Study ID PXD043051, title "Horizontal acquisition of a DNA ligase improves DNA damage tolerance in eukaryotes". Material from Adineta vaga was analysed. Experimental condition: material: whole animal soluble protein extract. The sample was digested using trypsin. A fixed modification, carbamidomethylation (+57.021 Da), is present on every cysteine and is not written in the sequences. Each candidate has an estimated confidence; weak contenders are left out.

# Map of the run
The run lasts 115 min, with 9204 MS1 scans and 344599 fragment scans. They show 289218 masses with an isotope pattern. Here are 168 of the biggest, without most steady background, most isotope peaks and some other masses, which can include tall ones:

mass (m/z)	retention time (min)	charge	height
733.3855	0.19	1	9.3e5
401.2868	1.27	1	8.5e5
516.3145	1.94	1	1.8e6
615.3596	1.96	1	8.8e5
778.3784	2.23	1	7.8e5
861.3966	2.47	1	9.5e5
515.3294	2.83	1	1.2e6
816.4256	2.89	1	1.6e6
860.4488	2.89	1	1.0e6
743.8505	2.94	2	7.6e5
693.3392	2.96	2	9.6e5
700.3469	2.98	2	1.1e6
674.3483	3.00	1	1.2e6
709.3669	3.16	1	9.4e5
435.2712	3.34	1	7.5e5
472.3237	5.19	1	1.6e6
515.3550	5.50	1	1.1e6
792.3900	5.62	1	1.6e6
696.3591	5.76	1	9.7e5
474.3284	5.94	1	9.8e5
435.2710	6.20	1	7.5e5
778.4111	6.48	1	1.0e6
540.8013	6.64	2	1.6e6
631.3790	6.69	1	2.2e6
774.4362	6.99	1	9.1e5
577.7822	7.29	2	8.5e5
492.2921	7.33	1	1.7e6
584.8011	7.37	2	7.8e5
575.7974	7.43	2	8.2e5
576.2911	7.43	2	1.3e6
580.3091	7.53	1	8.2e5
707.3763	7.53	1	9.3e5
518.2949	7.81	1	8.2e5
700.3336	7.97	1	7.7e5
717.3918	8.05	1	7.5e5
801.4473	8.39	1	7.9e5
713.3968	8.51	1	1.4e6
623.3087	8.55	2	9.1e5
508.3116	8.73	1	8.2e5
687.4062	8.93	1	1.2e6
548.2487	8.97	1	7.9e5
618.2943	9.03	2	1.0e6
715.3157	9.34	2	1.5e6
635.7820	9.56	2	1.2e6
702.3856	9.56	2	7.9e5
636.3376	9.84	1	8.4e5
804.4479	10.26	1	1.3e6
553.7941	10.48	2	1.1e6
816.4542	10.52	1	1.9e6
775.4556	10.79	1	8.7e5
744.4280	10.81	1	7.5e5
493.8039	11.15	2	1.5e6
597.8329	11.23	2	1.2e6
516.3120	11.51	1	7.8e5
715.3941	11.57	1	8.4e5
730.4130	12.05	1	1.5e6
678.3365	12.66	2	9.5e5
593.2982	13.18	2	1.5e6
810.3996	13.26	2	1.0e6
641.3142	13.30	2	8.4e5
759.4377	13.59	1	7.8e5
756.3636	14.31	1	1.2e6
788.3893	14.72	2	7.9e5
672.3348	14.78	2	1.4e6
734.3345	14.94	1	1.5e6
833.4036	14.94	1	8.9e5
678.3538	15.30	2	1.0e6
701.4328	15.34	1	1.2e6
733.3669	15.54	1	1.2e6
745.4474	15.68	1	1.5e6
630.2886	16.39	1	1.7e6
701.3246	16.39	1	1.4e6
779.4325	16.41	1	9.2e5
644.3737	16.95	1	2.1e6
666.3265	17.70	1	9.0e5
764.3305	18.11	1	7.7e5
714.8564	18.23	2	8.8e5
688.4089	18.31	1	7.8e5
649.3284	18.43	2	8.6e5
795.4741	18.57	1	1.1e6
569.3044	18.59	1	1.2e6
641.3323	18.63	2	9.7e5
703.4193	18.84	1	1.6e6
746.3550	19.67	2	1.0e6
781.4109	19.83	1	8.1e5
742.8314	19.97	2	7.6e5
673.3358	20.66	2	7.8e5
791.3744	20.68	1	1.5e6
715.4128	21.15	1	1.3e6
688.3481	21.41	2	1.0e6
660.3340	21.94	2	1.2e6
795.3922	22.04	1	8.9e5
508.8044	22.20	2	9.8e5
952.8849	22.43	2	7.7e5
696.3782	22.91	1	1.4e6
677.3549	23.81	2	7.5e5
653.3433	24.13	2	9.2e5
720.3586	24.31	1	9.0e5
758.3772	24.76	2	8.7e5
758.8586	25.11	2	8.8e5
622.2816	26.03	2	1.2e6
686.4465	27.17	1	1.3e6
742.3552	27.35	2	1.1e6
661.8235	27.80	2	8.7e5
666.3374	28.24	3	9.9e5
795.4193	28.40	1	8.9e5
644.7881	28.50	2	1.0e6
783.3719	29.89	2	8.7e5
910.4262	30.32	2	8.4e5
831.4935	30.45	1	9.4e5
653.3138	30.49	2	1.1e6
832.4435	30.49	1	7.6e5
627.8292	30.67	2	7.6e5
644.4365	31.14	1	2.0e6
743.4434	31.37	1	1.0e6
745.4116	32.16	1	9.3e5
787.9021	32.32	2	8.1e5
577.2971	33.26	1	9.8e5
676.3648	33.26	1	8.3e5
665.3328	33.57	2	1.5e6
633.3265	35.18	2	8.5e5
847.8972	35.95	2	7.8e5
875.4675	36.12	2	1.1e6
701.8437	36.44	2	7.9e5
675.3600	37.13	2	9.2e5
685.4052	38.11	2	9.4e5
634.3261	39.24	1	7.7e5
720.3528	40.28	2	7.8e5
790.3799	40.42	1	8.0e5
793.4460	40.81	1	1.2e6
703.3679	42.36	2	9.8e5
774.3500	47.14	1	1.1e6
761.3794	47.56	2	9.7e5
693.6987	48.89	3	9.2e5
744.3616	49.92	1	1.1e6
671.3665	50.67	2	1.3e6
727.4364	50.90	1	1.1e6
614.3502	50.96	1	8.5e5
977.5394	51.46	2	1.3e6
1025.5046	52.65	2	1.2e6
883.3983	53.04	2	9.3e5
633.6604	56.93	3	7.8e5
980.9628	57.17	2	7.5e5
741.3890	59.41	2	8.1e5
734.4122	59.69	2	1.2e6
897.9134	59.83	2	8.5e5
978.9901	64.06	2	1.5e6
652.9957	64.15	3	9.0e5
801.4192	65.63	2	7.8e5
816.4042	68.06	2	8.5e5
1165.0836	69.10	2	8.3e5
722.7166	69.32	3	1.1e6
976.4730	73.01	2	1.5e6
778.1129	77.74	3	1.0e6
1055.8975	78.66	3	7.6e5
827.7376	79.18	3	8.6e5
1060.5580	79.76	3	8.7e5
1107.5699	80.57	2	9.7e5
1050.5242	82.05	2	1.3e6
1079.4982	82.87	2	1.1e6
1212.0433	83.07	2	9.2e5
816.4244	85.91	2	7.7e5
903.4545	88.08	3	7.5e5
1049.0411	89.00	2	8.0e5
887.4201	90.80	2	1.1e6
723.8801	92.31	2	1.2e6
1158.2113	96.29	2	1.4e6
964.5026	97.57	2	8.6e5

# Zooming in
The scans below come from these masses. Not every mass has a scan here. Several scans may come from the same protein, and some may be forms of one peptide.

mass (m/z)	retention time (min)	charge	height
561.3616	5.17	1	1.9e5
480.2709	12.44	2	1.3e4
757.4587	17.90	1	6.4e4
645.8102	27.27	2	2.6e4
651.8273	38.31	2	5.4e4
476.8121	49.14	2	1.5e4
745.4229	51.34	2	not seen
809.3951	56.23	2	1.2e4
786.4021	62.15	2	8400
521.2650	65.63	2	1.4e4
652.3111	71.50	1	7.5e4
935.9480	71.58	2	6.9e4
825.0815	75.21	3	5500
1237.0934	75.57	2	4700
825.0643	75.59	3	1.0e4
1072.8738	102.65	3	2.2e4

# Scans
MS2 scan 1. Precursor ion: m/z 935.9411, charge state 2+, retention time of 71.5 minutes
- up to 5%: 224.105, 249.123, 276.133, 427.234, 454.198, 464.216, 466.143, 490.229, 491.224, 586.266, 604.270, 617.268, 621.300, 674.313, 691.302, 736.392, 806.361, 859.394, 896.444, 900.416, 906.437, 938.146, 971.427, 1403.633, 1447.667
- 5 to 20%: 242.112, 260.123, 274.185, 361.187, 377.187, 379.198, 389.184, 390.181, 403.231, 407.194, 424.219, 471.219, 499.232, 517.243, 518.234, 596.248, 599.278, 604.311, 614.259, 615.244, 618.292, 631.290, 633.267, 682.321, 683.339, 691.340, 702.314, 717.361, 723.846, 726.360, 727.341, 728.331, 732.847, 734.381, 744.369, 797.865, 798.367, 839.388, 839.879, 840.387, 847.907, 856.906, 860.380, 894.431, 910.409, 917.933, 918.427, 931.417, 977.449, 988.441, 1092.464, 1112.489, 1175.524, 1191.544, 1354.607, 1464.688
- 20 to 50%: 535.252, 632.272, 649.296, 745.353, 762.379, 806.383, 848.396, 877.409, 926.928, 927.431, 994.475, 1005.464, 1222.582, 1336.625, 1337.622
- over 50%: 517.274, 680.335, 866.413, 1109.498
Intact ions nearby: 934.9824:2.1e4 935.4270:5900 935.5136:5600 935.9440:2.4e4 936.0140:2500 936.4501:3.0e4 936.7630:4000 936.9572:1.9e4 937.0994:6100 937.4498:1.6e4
Call: ASTFQNLDQWYNEVR
P(correct): 0.99
Next best: none
From: Ras-related protein Rab-25 (EDS130_LOCUS18576, A0A814M3X0, Adineta ricciae)
Assigned peaks: y2 at 274.19, y3 at 403.23, y4 at 517.27, y5 at 680.34, y6 at 866.41, y7 at 994.48, y8 at 1109.50, y9 at 1222.58, y10 at 1336.63, y11 at 1464.69, y11(2+) at 732.85, y12(2+) at 806.38, y13(2+) at 856.91, y14(2+) at 900.42, b3 at 260.12, b4 at 407.19, b5 at 535.25, b6 at 649.30, b7 at 762.38, b8 at 877.41, b9 at 1005.46, b10 at 1191.54, b11 at 1354.61, y6-H2O at 848.40, y7-NH3 at 977.45, y8-NH3 at 1092.46, y11-NH3 at 1447.67, y11-H2O(2+) at 723.85, y12-NH3(2+) at 797.87, y13-H2O(2+) at 847.91, b3-H2O at 242.11, b4-H2O at 389.18, b5-H2O at 517.24, b6-H2O at 631.29, b6-NH3 at 632.27, b7-H2O at 744.37, b7-NH3 at 745.35, b8-H2O at 859.39, b8-NH3 at 860.38, b9-NH3 at 988.44, a4 at 379.20, a6 at 621.30, a7 at 734.38, prec-H2O(2+) at 926.93, prec-NH3(2+) at 927.43, internal TF at 249.12, internal FQ at 276.13, internal STFQ at 464.22, internal QNLD at 471.22, internal TFQN at 491.22, y12-NH3(2+)+i at 798.37, y10+i at 1337.62

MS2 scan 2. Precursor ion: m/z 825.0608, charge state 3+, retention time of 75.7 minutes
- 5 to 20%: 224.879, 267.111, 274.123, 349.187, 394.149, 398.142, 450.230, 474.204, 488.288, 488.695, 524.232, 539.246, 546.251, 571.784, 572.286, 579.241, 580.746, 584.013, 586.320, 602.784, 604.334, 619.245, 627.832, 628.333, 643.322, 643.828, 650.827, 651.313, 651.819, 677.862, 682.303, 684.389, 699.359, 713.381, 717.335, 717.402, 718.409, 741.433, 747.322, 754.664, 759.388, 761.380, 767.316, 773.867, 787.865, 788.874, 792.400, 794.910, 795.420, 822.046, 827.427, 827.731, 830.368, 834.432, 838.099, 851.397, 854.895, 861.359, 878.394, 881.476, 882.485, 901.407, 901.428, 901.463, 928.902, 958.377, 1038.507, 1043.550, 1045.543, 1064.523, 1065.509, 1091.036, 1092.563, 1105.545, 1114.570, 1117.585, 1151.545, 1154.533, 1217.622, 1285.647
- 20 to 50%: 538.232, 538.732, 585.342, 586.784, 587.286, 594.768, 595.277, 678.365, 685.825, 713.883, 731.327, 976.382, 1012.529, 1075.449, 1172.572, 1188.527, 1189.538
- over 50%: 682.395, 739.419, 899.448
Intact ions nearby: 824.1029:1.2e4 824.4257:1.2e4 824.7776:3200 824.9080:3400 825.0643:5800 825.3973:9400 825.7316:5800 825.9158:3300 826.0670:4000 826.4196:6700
Call: EHMPPPGDDVLICICGPPPMIK
P(correct): 0.99
Next best: none
From: NADH-cytochrome b5 reductase (EDS130_LOCUS29098, A0A813ZCS1, Adineta ricciae)
Assigned peaks: y4 at 488.29, y5 at 585.34, y6 at 682.40, y7 at 739.42, y8 at 899.45, y8(2+) at 450.23, y9 at 1012.53, y10 at 1172.57, y10(2+) at 586.78, y11 at 1285.65, y11(2+) at 643.32, y19(2+) at 1038.51, b2 at 267.11, b3 at 398.14, b8 at 861.36, b9 at 976.38, b9(2+) at 488.70, b10 at 1075.45, b10(2+) at 538.23, b11 at 1188.53, b11(2+) at 594.77, b12(2+) at 651.31, b13(2+) at 731.33, b14(2+) at 787.87, b9-H2O at 958.38, internal IC at 274.12, internal PPPG at 349.19, internal PPPGDD at 579.24, b10(2+)+i at 538.73, y10(2+)+i at 587.29, b12(2+)+i at 651.82, b11+i at 1189.54

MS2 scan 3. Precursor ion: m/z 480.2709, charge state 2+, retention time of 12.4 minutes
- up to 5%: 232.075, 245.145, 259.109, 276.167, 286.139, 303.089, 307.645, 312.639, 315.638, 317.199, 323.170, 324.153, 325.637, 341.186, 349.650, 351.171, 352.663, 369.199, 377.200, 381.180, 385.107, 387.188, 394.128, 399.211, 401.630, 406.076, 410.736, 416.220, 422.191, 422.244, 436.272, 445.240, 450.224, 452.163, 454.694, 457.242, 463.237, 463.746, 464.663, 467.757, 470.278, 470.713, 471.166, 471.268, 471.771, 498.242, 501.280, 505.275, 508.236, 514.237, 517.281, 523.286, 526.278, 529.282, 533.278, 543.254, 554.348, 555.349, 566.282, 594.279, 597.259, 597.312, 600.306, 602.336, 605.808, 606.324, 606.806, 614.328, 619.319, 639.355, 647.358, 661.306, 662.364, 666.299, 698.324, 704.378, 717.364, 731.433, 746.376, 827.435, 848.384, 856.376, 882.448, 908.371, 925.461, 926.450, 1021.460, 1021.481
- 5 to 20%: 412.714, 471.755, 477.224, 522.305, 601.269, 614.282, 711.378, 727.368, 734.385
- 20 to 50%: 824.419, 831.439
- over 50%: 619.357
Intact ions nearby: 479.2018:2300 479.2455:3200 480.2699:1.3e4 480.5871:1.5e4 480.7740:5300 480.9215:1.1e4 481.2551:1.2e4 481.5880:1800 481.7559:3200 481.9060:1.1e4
Call: KPDPFVSR(me)
P(correct): 0.85
Next best: none
From: NADH-cytochrome b5 reductase (EDS130_LOCUS29098, A0A813ZCS1, Adineta ricciae)
Assigned peaks: y2 at 276.17, y4 at 522.31, y5 at 619.36, y6 at 734.39, y7 at 831.44, y7(2+) at 416.22, b3 at 341.19, y4-NH3 at 505.28, y5-NH3 at 602.34, y6-NH3 at 717.36, b3-H2O at 323.17, b3-NH3 at 324.15, b7-H2O(2+) at 377.20, prec-H2O(2+) at 471.27, prec-NH3(2+) at 471.76, prec-H2O(2+)+i at 471.77

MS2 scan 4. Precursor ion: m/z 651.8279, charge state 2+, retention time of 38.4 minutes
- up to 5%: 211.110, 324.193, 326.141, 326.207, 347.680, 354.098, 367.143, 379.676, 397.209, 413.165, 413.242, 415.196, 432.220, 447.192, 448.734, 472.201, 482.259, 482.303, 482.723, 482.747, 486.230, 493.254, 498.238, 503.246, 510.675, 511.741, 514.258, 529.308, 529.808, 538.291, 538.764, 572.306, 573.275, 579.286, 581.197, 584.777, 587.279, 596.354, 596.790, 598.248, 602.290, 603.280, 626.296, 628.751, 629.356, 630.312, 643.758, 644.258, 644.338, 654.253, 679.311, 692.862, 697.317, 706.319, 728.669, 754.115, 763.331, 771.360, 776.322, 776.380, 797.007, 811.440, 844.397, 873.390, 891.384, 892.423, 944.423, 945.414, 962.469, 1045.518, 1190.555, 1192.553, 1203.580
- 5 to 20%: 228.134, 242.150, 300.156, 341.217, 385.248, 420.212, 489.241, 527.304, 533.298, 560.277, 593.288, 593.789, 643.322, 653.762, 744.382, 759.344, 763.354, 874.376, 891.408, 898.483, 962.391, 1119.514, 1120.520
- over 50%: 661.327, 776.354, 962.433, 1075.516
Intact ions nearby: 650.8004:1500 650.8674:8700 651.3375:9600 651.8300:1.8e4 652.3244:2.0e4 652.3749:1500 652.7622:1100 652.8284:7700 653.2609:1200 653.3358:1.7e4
Call: VQIWDTAGQER
P(correct): 0.99
Next best: none
From: Ras-related protein Rab-25 (EDS130_LOCUS18576, A0A814M3X0, Adineta ricciae)
Assigned peaks: y3 at 432.22, y4 at 489.24, y5 at 560.28, y6 at 661.33, y7 at 776.35, y8 at 962.43, y9 at 1075.52, y10 at 1203.58, y10(2+) at 602.29, b2 at 228.13, b3 at 341.22, y3-NH3 at 415.20, y7-H2O(2+) at 379.68, y8-H2O at 944.42, y8-NH3 at 945.41, y10-H2O(2+) at 593.29, b2-NH3 at 211.11, b3-NH3 at 324.19, internal QI at 242.15, y10-H2O(2+)+i at 593.79
Likely interfering peptide: LADIQDDIGSEK, 2+, precursor 652.33. Ions: b3 at 300.16, b4 at 413.24, y4 at 420.21, y8 at 891.41, y10 at 1119.51, y11 at 1190.56

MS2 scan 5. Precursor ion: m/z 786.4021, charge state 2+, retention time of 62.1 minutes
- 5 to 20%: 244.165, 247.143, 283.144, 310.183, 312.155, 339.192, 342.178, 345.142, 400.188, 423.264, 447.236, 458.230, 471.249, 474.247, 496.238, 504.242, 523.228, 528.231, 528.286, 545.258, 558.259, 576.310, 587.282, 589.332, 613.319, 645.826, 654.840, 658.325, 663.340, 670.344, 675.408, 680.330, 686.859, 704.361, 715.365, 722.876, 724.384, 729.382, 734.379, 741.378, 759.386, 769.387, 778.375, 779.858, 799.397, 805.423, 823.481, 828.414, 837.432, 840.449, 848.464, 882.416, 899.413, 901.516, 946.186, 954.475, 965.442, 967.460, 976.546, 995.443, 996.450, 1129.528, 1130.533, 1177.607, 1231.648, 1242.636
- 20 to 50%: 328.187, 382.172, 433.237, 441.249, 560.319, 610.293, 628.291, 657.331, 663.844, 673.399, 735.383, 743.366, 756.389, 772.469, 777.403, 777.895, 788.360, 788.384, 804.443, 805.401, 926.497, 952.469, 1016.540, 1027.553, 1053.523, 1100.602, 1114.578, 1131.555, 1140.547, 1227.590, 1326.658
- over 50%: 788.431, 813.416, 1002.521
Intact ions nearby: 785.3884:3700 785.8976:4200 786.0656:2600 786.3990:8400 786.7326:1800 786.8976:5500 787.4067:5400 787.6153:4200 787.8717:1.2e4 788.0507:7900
Call: LDTQSTIGVEFAYK
P(correct): 0.99
Next best: none
From: Uncharacterized protein (XAT740_LOCUS13765, A0A814HLP8, Adineta ricciae)
Assigned peaks: y4 at 528.29, y5 at 657.33, y6 at 756.39, y7 at 813.42, y8 at 926.50, y9 at 1027.55, y10 at 1114.58, y11 at 1242.64, b4 at 458.23, b5 at 545.26, b7 at 759.39, y11-NH3(2+) at 613.32, y12-NH3 at 1326.66, y12-H2O(2+) at 663.34, y12-NH3(2+) at 663.84, b3-H2O at 312.16, b5-NH3 at 528.23, b6-H2O at 628.29, b7-H2O at 741.38, b8-NH3 at 799.40, prec-H2O(2+) at 777.40, prec-NH3(2+) at 777.90, internal DTQ at 345.14

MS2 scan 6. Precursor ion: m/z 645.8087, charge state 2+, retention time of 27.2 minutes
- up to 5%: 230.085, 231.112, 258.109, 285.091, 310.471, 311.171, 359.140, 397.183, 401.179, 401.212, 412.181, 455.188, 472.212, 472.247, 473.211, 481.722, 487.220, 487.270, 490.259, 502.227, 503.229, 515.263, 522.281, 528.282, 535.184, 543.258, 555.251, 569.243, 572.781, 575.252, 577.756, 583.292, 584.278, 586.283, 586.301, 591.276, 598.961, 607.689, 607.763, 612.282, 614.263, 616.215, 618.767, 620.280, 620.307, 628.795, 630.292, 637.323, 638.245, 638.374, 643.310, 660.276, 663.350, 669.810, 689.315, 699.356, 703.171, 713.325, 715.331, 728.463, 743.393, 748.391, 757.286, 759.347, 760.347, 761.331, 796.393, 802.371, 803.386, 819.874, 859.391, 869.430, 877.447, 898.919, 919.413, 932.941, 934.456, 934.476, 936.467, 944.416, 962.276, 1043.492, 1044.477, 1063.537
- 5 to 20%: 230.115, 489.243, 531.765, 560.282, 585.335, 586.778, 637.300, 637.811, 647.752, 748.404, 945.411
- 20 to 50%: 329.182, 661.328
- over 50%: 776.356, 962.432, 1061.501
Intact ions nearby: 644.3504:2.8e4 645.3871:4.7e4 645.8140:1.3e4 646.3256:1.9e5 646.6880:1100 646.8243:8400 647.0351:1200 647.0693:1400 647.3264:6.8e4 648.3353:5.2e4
Call: TQVWDTAGQER
P(correct): 0.99
Next best: none
From: Uncharacterized protein (XAT740_LOCUS13765, A0A814HLP8, Adineta ricciae)
Assigned peaks: y4 at 489.24, y5 at 560.28, y6 at 661.33, y7 at 776.36, y8 at 962.43, y8(2+) at 481.72, y9 at 1061.50, b2 at 230.12, b3 at 329.18, b4 at 515.26, b5 at 630.29, b7 at 802.37, b8 at 859.39, y4-NH3 at 472.21, y5-NH3 at 543.26, y6-H2O at 643.31, y8-H2O at 944.42, y8-NH3 at 945.41, y8-NH3(2+) at 473.21, y9-H2O at 1043.49, y9-NH3 at 1044.48, y10-H2O(2+) at 586.28, y10-NH3(2+) at 586.78, b3-H2O at 311.17, b5-H2O at 612.28, b6-H2O at 713.33, a4 at 487.27, prec-NH3(2+) at 637.30, internal QE at 258.11, internal VWDT at 502.23

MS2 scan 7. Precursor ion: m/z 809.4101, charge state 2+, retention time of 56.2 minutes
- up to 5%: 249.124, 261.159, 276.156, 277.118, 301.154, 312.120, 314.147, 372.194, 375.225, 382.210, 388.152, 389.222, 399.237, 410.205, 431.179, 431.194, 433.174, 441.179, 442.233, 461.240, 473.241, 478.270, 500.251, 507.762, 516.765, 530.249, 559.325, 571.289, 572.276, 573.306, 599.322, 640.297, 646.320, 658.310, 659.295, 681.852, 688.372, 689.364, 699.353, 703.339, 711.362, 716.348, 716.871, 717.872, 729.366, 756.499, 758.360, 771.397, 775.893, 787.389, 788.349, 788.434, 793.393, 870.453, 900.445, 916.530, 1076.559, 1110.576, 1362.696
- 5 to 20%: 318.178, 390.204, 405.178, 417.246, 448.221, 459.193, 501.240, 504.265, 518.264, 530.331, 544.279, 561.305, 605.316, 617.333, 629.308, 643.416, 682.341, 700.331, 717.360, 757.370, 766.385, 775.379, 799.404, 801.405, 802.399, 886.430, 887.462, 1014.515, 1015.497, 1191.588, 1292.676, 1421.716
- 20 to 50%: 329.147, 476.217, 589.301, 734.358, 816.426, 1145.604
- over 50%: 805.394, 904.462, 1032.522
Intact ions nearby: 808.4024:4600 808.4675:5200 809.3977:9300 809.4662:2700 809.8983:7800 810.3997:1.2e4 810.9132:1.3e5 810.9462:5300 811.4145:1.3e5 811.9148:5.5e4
Call: ANAGIDCCIILVGNK
P(correct): 0.90
Next best: none
From: Ras-related protein Rab-25 (EDS130_LOCUS18576, A0A814M3X0, Adineta ricciae)
Assigned peaks: y2 at 261.16, y3 at 318.18, y4 at 417.25, y5 at 530.33, y6 at 643.42, y7 at 756.50, y8 at 916.53, y9 at 1076.56, y10 at 1191.59, y13(2+) at 716.87, b4 at 314.15, y3-NH3 at 301.15, y4-H2O at 399.24, b5-NH3 at 410.21

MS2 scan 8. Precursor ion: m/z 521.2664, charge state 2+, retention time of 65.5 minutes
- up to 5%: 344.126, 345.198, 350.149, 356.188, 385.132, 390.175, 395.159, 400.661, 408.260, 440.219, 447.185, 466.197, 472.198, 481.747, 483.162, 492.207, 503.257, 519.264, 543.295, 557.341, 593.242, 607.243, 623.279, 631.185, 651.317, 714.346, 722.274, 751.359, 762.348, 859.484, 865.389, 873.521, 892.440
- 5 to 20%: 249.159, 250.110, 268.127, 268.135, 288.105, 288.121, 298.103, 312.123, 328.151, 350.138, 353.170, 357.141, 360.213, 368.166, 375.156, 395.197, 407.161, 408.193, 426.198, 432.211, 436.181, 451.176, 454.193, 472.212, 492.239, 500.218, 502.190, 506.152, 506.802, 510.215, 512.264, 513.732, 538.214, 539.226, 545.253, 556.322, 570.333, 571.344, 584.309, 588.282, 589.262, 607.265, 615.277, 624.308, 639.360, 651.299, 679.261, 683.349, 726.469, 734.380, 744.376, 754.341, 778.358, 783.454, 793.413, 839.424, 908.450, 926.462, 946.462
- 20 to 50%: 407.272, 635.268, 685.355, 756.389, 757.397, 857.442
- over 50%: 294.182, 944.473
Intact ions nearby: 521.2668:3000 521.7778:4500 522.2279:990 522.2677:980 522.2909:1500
Call: PSTADYIFK
P(correct): 0.99
Next best: none
From: Ras-related protein Rab-25 (EDS130_LOCUS18576, A0A814M3X0, Adineta ricciae)
Assigned peaks: y2 at 294.18, y4 at 570.33, y5 at 685.36, y6 at 756.39, y7 at 857.44, y8 at 944.47, b5 at 472.20, b6 at 635.27, y7-H2O at 839.42, y8-H2O at 926.46, b3-H2O at 268.13, b5-H2O at 454.19, prec-H2O(2+) at 512.26, internal TAD at 288.12

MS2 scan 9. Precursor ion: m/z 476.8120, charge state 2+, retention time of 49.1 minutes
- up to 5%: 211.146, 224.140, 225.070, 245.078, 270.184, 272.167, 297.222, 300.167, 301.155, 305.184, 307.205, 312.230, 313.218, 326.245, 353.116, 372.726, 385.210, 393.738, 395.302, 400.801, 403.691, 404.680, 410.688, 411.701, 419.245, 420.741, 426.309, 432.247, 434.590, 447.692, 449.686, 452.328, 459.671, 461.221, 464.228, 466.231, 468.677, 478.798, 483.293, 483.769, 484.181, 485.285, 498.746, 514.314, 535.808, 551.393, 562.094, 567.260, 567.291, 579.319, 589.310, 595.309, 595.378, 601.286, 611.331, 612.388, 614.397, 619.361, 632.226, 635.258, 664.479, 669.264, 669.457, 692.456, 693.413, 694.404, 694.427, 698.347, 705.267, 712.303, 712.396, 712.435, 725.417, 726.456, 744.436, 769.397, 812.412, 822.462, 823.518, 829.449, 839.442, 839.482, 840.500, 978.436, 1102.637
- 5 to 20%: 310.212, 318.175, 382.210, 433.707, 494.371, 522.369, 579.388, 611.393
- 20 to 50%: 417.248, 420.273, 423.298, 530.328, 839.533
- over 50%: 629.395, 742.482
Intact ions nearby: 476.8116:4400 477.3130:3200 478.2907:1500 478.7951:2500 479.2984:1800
Call: IPIVLVGNK
P(correct): 0.45
Next best: LPIVLVGNK (prob. 0.20); IPIVIVGNK (prob. 0.20); IPLVLVGNK (prob. 0.10)
From: Uncharacterized protein (XAT740_LOCUS13765, A0A814HLP8, Adineta ricciae)
Assigned peaks (top candidate): y3 at 318.18, y4 at 417.25, y5 at 530.33, y6 at 629.40, y7 at 742.48, y8 at 839.53, y8(2+) at 420.27, b2 at 211.15, b4 at 423.30, y3-H2O at 300.17, y3-NH3 at 301.16, a4 at 395.30, internal LVG at 270.18, internal PIV at 310.21, internal VLV at 312.23, internal IVL at 326.25, internal PIVLV at 522.37, internal PIVLVG at 579.39

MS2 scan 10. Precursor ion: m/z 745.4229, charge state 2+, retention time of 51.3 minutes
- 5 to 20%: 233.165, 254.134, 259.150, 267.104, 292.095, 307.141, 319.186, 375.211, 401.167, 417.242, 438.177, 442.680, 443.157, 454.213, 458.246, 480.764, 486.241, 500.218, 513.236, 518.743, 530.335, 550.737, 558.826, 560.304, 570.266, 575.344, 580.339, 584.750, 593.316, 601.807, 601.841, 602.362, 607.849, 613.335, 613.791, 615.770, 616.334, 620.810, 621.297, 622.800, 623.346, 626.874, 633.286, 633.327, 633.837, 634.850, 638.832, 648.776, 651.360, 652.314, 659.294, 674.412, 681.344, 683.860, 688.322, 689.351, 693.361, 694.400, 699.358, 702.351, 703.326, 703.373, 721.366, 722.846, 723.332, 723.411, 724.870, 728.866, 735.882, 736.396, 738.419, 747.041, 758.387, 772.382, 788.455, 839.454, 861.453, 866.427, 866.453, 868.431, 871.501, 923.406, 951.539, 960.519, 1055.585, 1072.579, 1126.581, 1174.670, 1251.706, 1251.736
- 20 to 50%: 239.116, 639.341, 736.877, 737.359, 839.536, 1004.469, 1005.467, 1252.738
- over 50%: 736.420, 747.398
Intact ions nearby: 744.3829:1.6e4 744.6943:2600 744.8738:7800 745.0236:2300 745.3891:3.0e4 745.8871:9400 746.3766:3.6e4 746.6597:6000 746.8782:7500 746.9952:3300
Call: HTP(ox)ADIPIVLVGNK
P(correct): 0.35
Next best: none
From: Uncharacterized protein (XAT740_LOCUS13765, A0A814HLP8, Adineta ricciae), if the peptide is right
Assigned peaks: y4 at 417.24, y5 at 530.34, y8 at 839.54, y12 at 1251.74, b2 at 239.12, b8 at 861.45, b9 at 960.52, b9(2+) at 480.76, b10-H2O at 1055.59, prec-H2O(2+) at 736.42

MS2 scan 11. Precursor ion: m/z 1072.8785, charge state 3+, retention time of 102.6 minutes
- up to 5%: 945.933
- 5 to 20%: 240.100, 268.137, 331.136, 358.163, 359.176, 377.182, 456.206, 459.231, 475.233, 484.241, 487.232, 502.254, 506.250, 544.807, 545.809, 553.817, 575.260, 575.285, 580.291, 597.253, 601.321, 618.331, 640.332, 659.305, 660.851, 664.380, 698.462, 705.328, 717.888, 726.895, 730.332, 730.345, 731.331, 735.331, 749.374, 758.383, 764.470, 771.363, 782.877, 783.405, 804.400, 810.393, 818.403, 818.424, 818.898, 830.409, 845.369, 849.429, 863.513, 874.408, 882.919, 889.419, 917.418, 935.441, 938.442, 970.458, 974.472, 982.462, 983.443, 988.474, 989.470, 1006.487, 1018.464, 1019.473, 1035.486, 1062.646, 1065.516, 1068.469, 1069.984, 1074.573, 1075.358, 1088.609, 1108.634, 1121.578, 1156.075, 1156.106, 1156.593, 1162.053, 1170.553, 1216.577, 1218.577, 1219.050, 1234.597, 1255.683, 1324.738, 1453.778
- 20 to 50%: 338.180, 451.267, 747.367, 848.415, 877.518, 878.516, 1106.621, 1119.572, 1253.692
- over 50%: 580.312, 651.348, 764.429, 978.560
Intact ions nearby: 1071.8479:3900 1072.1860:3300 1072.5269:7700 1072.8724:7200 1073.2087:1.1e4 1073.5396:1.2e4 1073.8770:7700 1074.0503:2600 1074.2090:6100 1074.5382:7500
Call: NIQYVETSALDATN(deam)VEQAFRTLIADIYR picked at isotope +1
P(correct): 0.40
Next best: NIQYVETSALDATNVEQAFRTLIADIYR picked at isotope +2 (prob. 0.20); NIQYVETSALDATNVEQ(deam)AFRTLIADIYR picked at isotope +1 (prob. 0.15)
From: Ras-related protein Rab-25 (EDS130_LOCUS18576, A0A814M3X0, Adineta ricciae), if the peptide is right
Assigned peaks (top candidate): y2 at 338.18, y3 at 451.27, y7 at 863.51, b5 at 618.33, b6 at 747.37, b7 at 848.42, b8 at 935.44, b9 at 1006.49, b10 at 1119.57, b11 at 1234.60, b6-NH3 at 730.35, b7-H2O at 830.41, b9-H2O at 988.47, b9-NH3 at 989.47, b11-H2O at 1216.58

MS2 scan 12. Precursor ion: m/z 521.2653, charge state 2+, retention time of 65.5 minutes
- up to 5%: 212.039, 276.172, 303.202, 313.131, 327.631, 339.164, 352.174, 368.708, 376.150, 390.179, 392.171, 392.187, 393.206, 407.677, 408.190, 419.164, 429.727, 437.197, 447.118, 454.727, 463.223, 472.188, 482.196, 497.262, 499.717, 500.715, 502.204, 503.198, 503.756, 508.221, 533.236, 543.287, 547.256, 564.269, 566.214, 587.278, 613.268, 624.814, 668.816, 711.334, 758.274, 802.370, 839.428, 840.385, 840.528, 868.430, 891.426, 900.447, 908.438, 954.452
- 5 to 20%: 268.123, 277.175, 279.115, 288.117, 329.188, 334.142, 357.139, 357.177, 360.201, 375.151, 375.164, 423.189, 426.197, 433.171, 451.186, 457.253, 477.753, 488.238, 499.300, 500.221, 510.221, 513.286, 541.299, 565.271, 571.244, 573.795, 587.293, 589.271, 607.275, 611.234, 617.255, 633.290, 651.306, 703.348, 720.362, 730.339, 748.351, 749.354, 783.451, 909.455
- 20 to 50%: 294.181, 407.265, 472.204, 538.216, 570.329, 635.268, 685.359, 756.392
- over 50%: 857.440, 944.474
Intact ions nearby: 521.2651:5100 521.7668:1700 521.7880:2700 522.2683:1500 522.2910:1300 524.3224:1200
Same precursor as scan 8 and at about the same time. Shared peaks include that scan's b5, b6, y2, y4, y5, y6, y7 and y8.
Call: PSTADYIFK
P(correct): 0.99
Next best: none
From: Ras-related protein Rab-25 (EDS130_LOCUS18576, A0A814M3X0, Adineta ricciae)
Assigned peaks: y2 at 294.18, y3 at 407.27, y4 at 570.33, y5 at 685.36, y6 at 756.39, y7 at 857.44, y8 at 944.47, b4 at 357.18, b5 at 472.20, b6 at 635.27, b7 at 748.35, y2-H2O at 276.17, y7-H2O at 839.43, b4-H2O at 339.16, b6-H2O at 617.26, b7-H2O at 730.34, a6 at 607.28, a7 at 720.36, internal TAD at 288.12, internal STAD at 375.15, internal TADY at 451.19, internal ADYI at 463.22

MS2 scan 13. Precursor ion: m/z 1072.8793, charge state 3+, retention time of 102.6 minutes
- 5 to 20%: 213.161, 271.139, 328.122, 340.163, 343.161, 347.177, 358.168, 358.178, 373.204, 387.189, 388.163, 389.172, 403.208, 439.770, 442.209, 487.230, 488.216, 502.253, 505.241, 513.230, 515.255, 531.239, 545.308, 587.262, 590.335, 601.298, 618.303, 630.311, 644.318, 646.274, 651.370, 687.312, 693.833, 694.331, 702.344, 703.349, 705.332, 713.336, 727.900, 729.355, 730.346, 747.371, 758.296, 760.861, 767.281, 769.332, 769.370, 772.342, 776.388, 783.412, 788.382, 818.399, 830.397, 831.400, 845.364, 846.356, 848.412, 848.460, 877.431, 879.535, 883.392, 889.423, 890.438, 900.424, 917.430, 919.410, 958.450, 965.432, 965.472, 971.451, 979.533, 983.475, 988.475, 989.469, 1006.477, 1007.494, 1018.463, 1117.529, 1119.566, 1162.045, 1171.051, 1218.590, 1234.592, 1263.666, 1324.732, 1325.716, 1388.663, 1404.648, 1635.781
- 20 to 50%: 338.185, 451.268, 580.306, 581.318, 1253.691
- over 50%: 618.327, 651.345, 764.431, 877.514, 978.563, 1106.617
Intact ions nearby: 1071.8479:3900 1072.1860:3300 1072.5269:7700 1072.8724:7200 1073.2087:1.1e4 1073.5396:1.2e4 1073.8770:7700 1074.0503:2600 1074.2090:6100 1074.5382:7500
Call: NIQYVETSALDATNVEQ(deam)AFRTLIADIYR picked at isotope +1
P(correct): 0.55
Next best: NIQYVETSALDATN(deam)VEQAFRTLIADIYR picked at isotope +1 (prob. 0.20); NIQYVETSALDATNVEQAFRTLIADIYR picked at isotope +2 (prob. 0.10)
From: Ras-related protein Rab-25 (EDS130_LOCUS18576, A0A814M3X0, Adineta ricciae)
Assigned peaks (top candidate): y2 at 338.19, y3 at 451.27, y14(2+) at 848.46, b5 at 618.33, b6 at 747.37, b7 at 848.41, b9 at 1006.48, b10 at 1119.57, b11 at 1234.59, b5-NH3 at 601.30, b6-H2O at 729.36, b6-NH3 at 730.35, b7-H2O at 830.40, b7-NH3 at 831.40, b8-H2O at 917.43, b9-H2O at 988.48, b9-NH3 at 989.47, b13-H2O at 1388.66, b20-H2O(2+) at 1117.53, a5 at 590.34, internal NVE at 343.16, internal SALD at 387.19

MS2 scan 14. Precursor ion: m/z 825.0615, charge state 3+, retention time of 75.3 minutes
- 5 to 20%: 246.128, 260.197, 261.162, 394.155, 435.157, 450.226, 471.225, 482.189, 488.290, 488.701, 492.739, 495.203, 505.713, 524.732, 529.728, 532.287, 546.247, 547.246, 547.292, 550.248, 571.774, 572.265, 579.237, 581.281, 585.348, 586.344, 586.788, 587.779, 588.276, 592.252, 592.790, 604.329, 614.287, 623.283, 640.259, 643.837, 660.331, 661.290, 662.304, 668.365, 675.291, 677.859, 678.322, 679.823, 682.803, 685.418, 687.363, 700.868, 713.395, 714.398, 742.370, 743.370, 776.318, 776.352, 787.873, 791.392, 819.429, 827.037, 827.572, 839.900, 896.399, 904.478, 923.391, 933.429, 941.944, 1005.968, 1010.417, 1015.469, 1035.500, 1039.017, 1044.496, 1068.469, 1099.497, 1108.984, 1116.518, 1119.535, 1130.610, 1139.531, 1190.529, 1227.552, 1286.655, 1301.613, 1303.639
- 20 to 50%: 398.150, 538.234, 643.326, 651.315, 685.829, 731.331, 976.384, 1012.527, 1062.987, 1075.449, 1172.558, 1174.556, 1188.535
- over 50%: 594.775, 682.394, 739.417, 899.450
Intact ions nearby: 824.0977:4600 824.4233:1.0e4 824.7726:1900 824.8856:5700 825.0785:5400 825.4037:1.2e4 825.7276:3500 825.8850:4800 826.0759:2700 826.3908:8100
The same precursor as scan 2 and at about the same time. Shared peaks include that scan's y6, y7, y8, y8(2+), y9, y10, y10(2+) and y11(2+).
Call: EHMPPPGDDVLICICGPPPMIK
P(correct): 0.99
Next best: none
From: NADH-cytochrome b5 reductase (EDS130_LOCUS29098, A0A813ZCS1, Adineta ricciae)
Assigned peaks: y2 at 260.20, y4 at 488.29, y5 at 585.35, y6 at 682.39, y7 at 739.42, y8 at 899.45, y8(2+) at 450.23, y9 at 1012.53, y10 at 1172.56, y10(2+) at 586.79, y11(2+) at 643.33, b3 at 398.15, b4 at 495.20, b5 at 592.25, b9 at 976.38, b9(2+) at 488.70, b10 at 1075.45, b10(2+) at 538.23, b11 at 1188.54, b11(2+) at 594.78, b12 at 1301.61, b12(2+) at 651.32, b13(2+) at 731.33, b14(2+) at 787.87, b16(2+) at 896.40, internal PPGDD at 482.19

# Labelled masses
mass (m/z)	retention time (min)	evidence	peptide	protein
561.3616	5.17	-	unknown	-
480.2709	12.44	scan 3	KPDPFVSR(me)	NADH-cytochrome b5 reductase (A0A813ZCS1)
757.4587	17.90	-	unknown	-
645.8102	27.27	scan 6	TQVWDTAGQER	Uncharacterized protein (A0A814HLP8)
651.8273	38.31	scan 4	VQIWDTAGQER	Ras-related protein Rab-25 (A0A814M3X0)
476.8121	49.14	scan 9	IPIVLVGNK (I or L uncertain)	Uncharacterized protein (A0A814HLP8)
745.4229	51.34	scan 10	HTP(ox)ADIPIVLVGNK (only a guess)	Uncharacterized protein (A0A814HLP8), if the peptide is right
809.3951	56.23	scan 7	ANAGIDCCIILVGNK	Ras-related protein Rab-25 (A0A814M3X0)
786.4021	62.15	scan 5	LDTQSTIGVEFAYK	Uncharacterized protein (A0A814HLP8)
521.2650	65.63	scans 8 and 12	PSTADYIFK	Ras-related protein Rab-25 (A0A814M3X0)
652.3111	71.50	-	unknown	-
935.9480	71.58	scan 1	ASTFQNLDQWYNEVR	Ras-related protein Rab-25 (A0A814M3X0)
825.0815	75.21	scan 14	EHMPPPGDDVLICICGPPPMIK	NADH-cytochrome b5 reductase (A0A813ZCS1)
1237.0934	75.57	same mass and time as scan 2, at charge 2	EHMPPPGDDVLICICGPPPMIK	NADH-cytochrome b5 reductase (A0A813ZCS1)
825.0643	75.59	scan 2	EHMPPPGDDVLICICGPPPMIK	NADH-cytochrome b5 reductase (A0A813ZCS1)
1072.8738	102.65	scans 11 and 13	NIQYVETSALDATNVEQ(deam)AFRTLIADIYR picked at isotope +1 (uncertain)	Ras-related protein Rab-25 (A0A814M3X0)

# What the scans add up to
- Scans 1, 4, 7, 8, 12 and 13: 5 peptides of Ras-related protein Rab-25 (EDS130_LOCUS18576, A0A814M3X0, Adineta ricciae). These scans cover residues 4-12, 61-71, 95-124 and 146-173 of its 219 residues. Scan 11 may belong here too.
- Scans 2, 3 and 14: 2 peptides of NADH-cytochrome b5 reductase (EDS130_LOCUS29098, A0A813ZCS1, Adineta ricciae). These scans cover residues 164-171 and 268-289 of its 309 residues.
- Scans 5, 6 and 9: 3 peptides of Uncharacterized protein (XAT740_LOCUS13765, A0A814HLP8, Adineta ricciae). These scans cover residues 224-237, 248-258 and 303-311 of its 422 residues. Scan 10 may belong here too.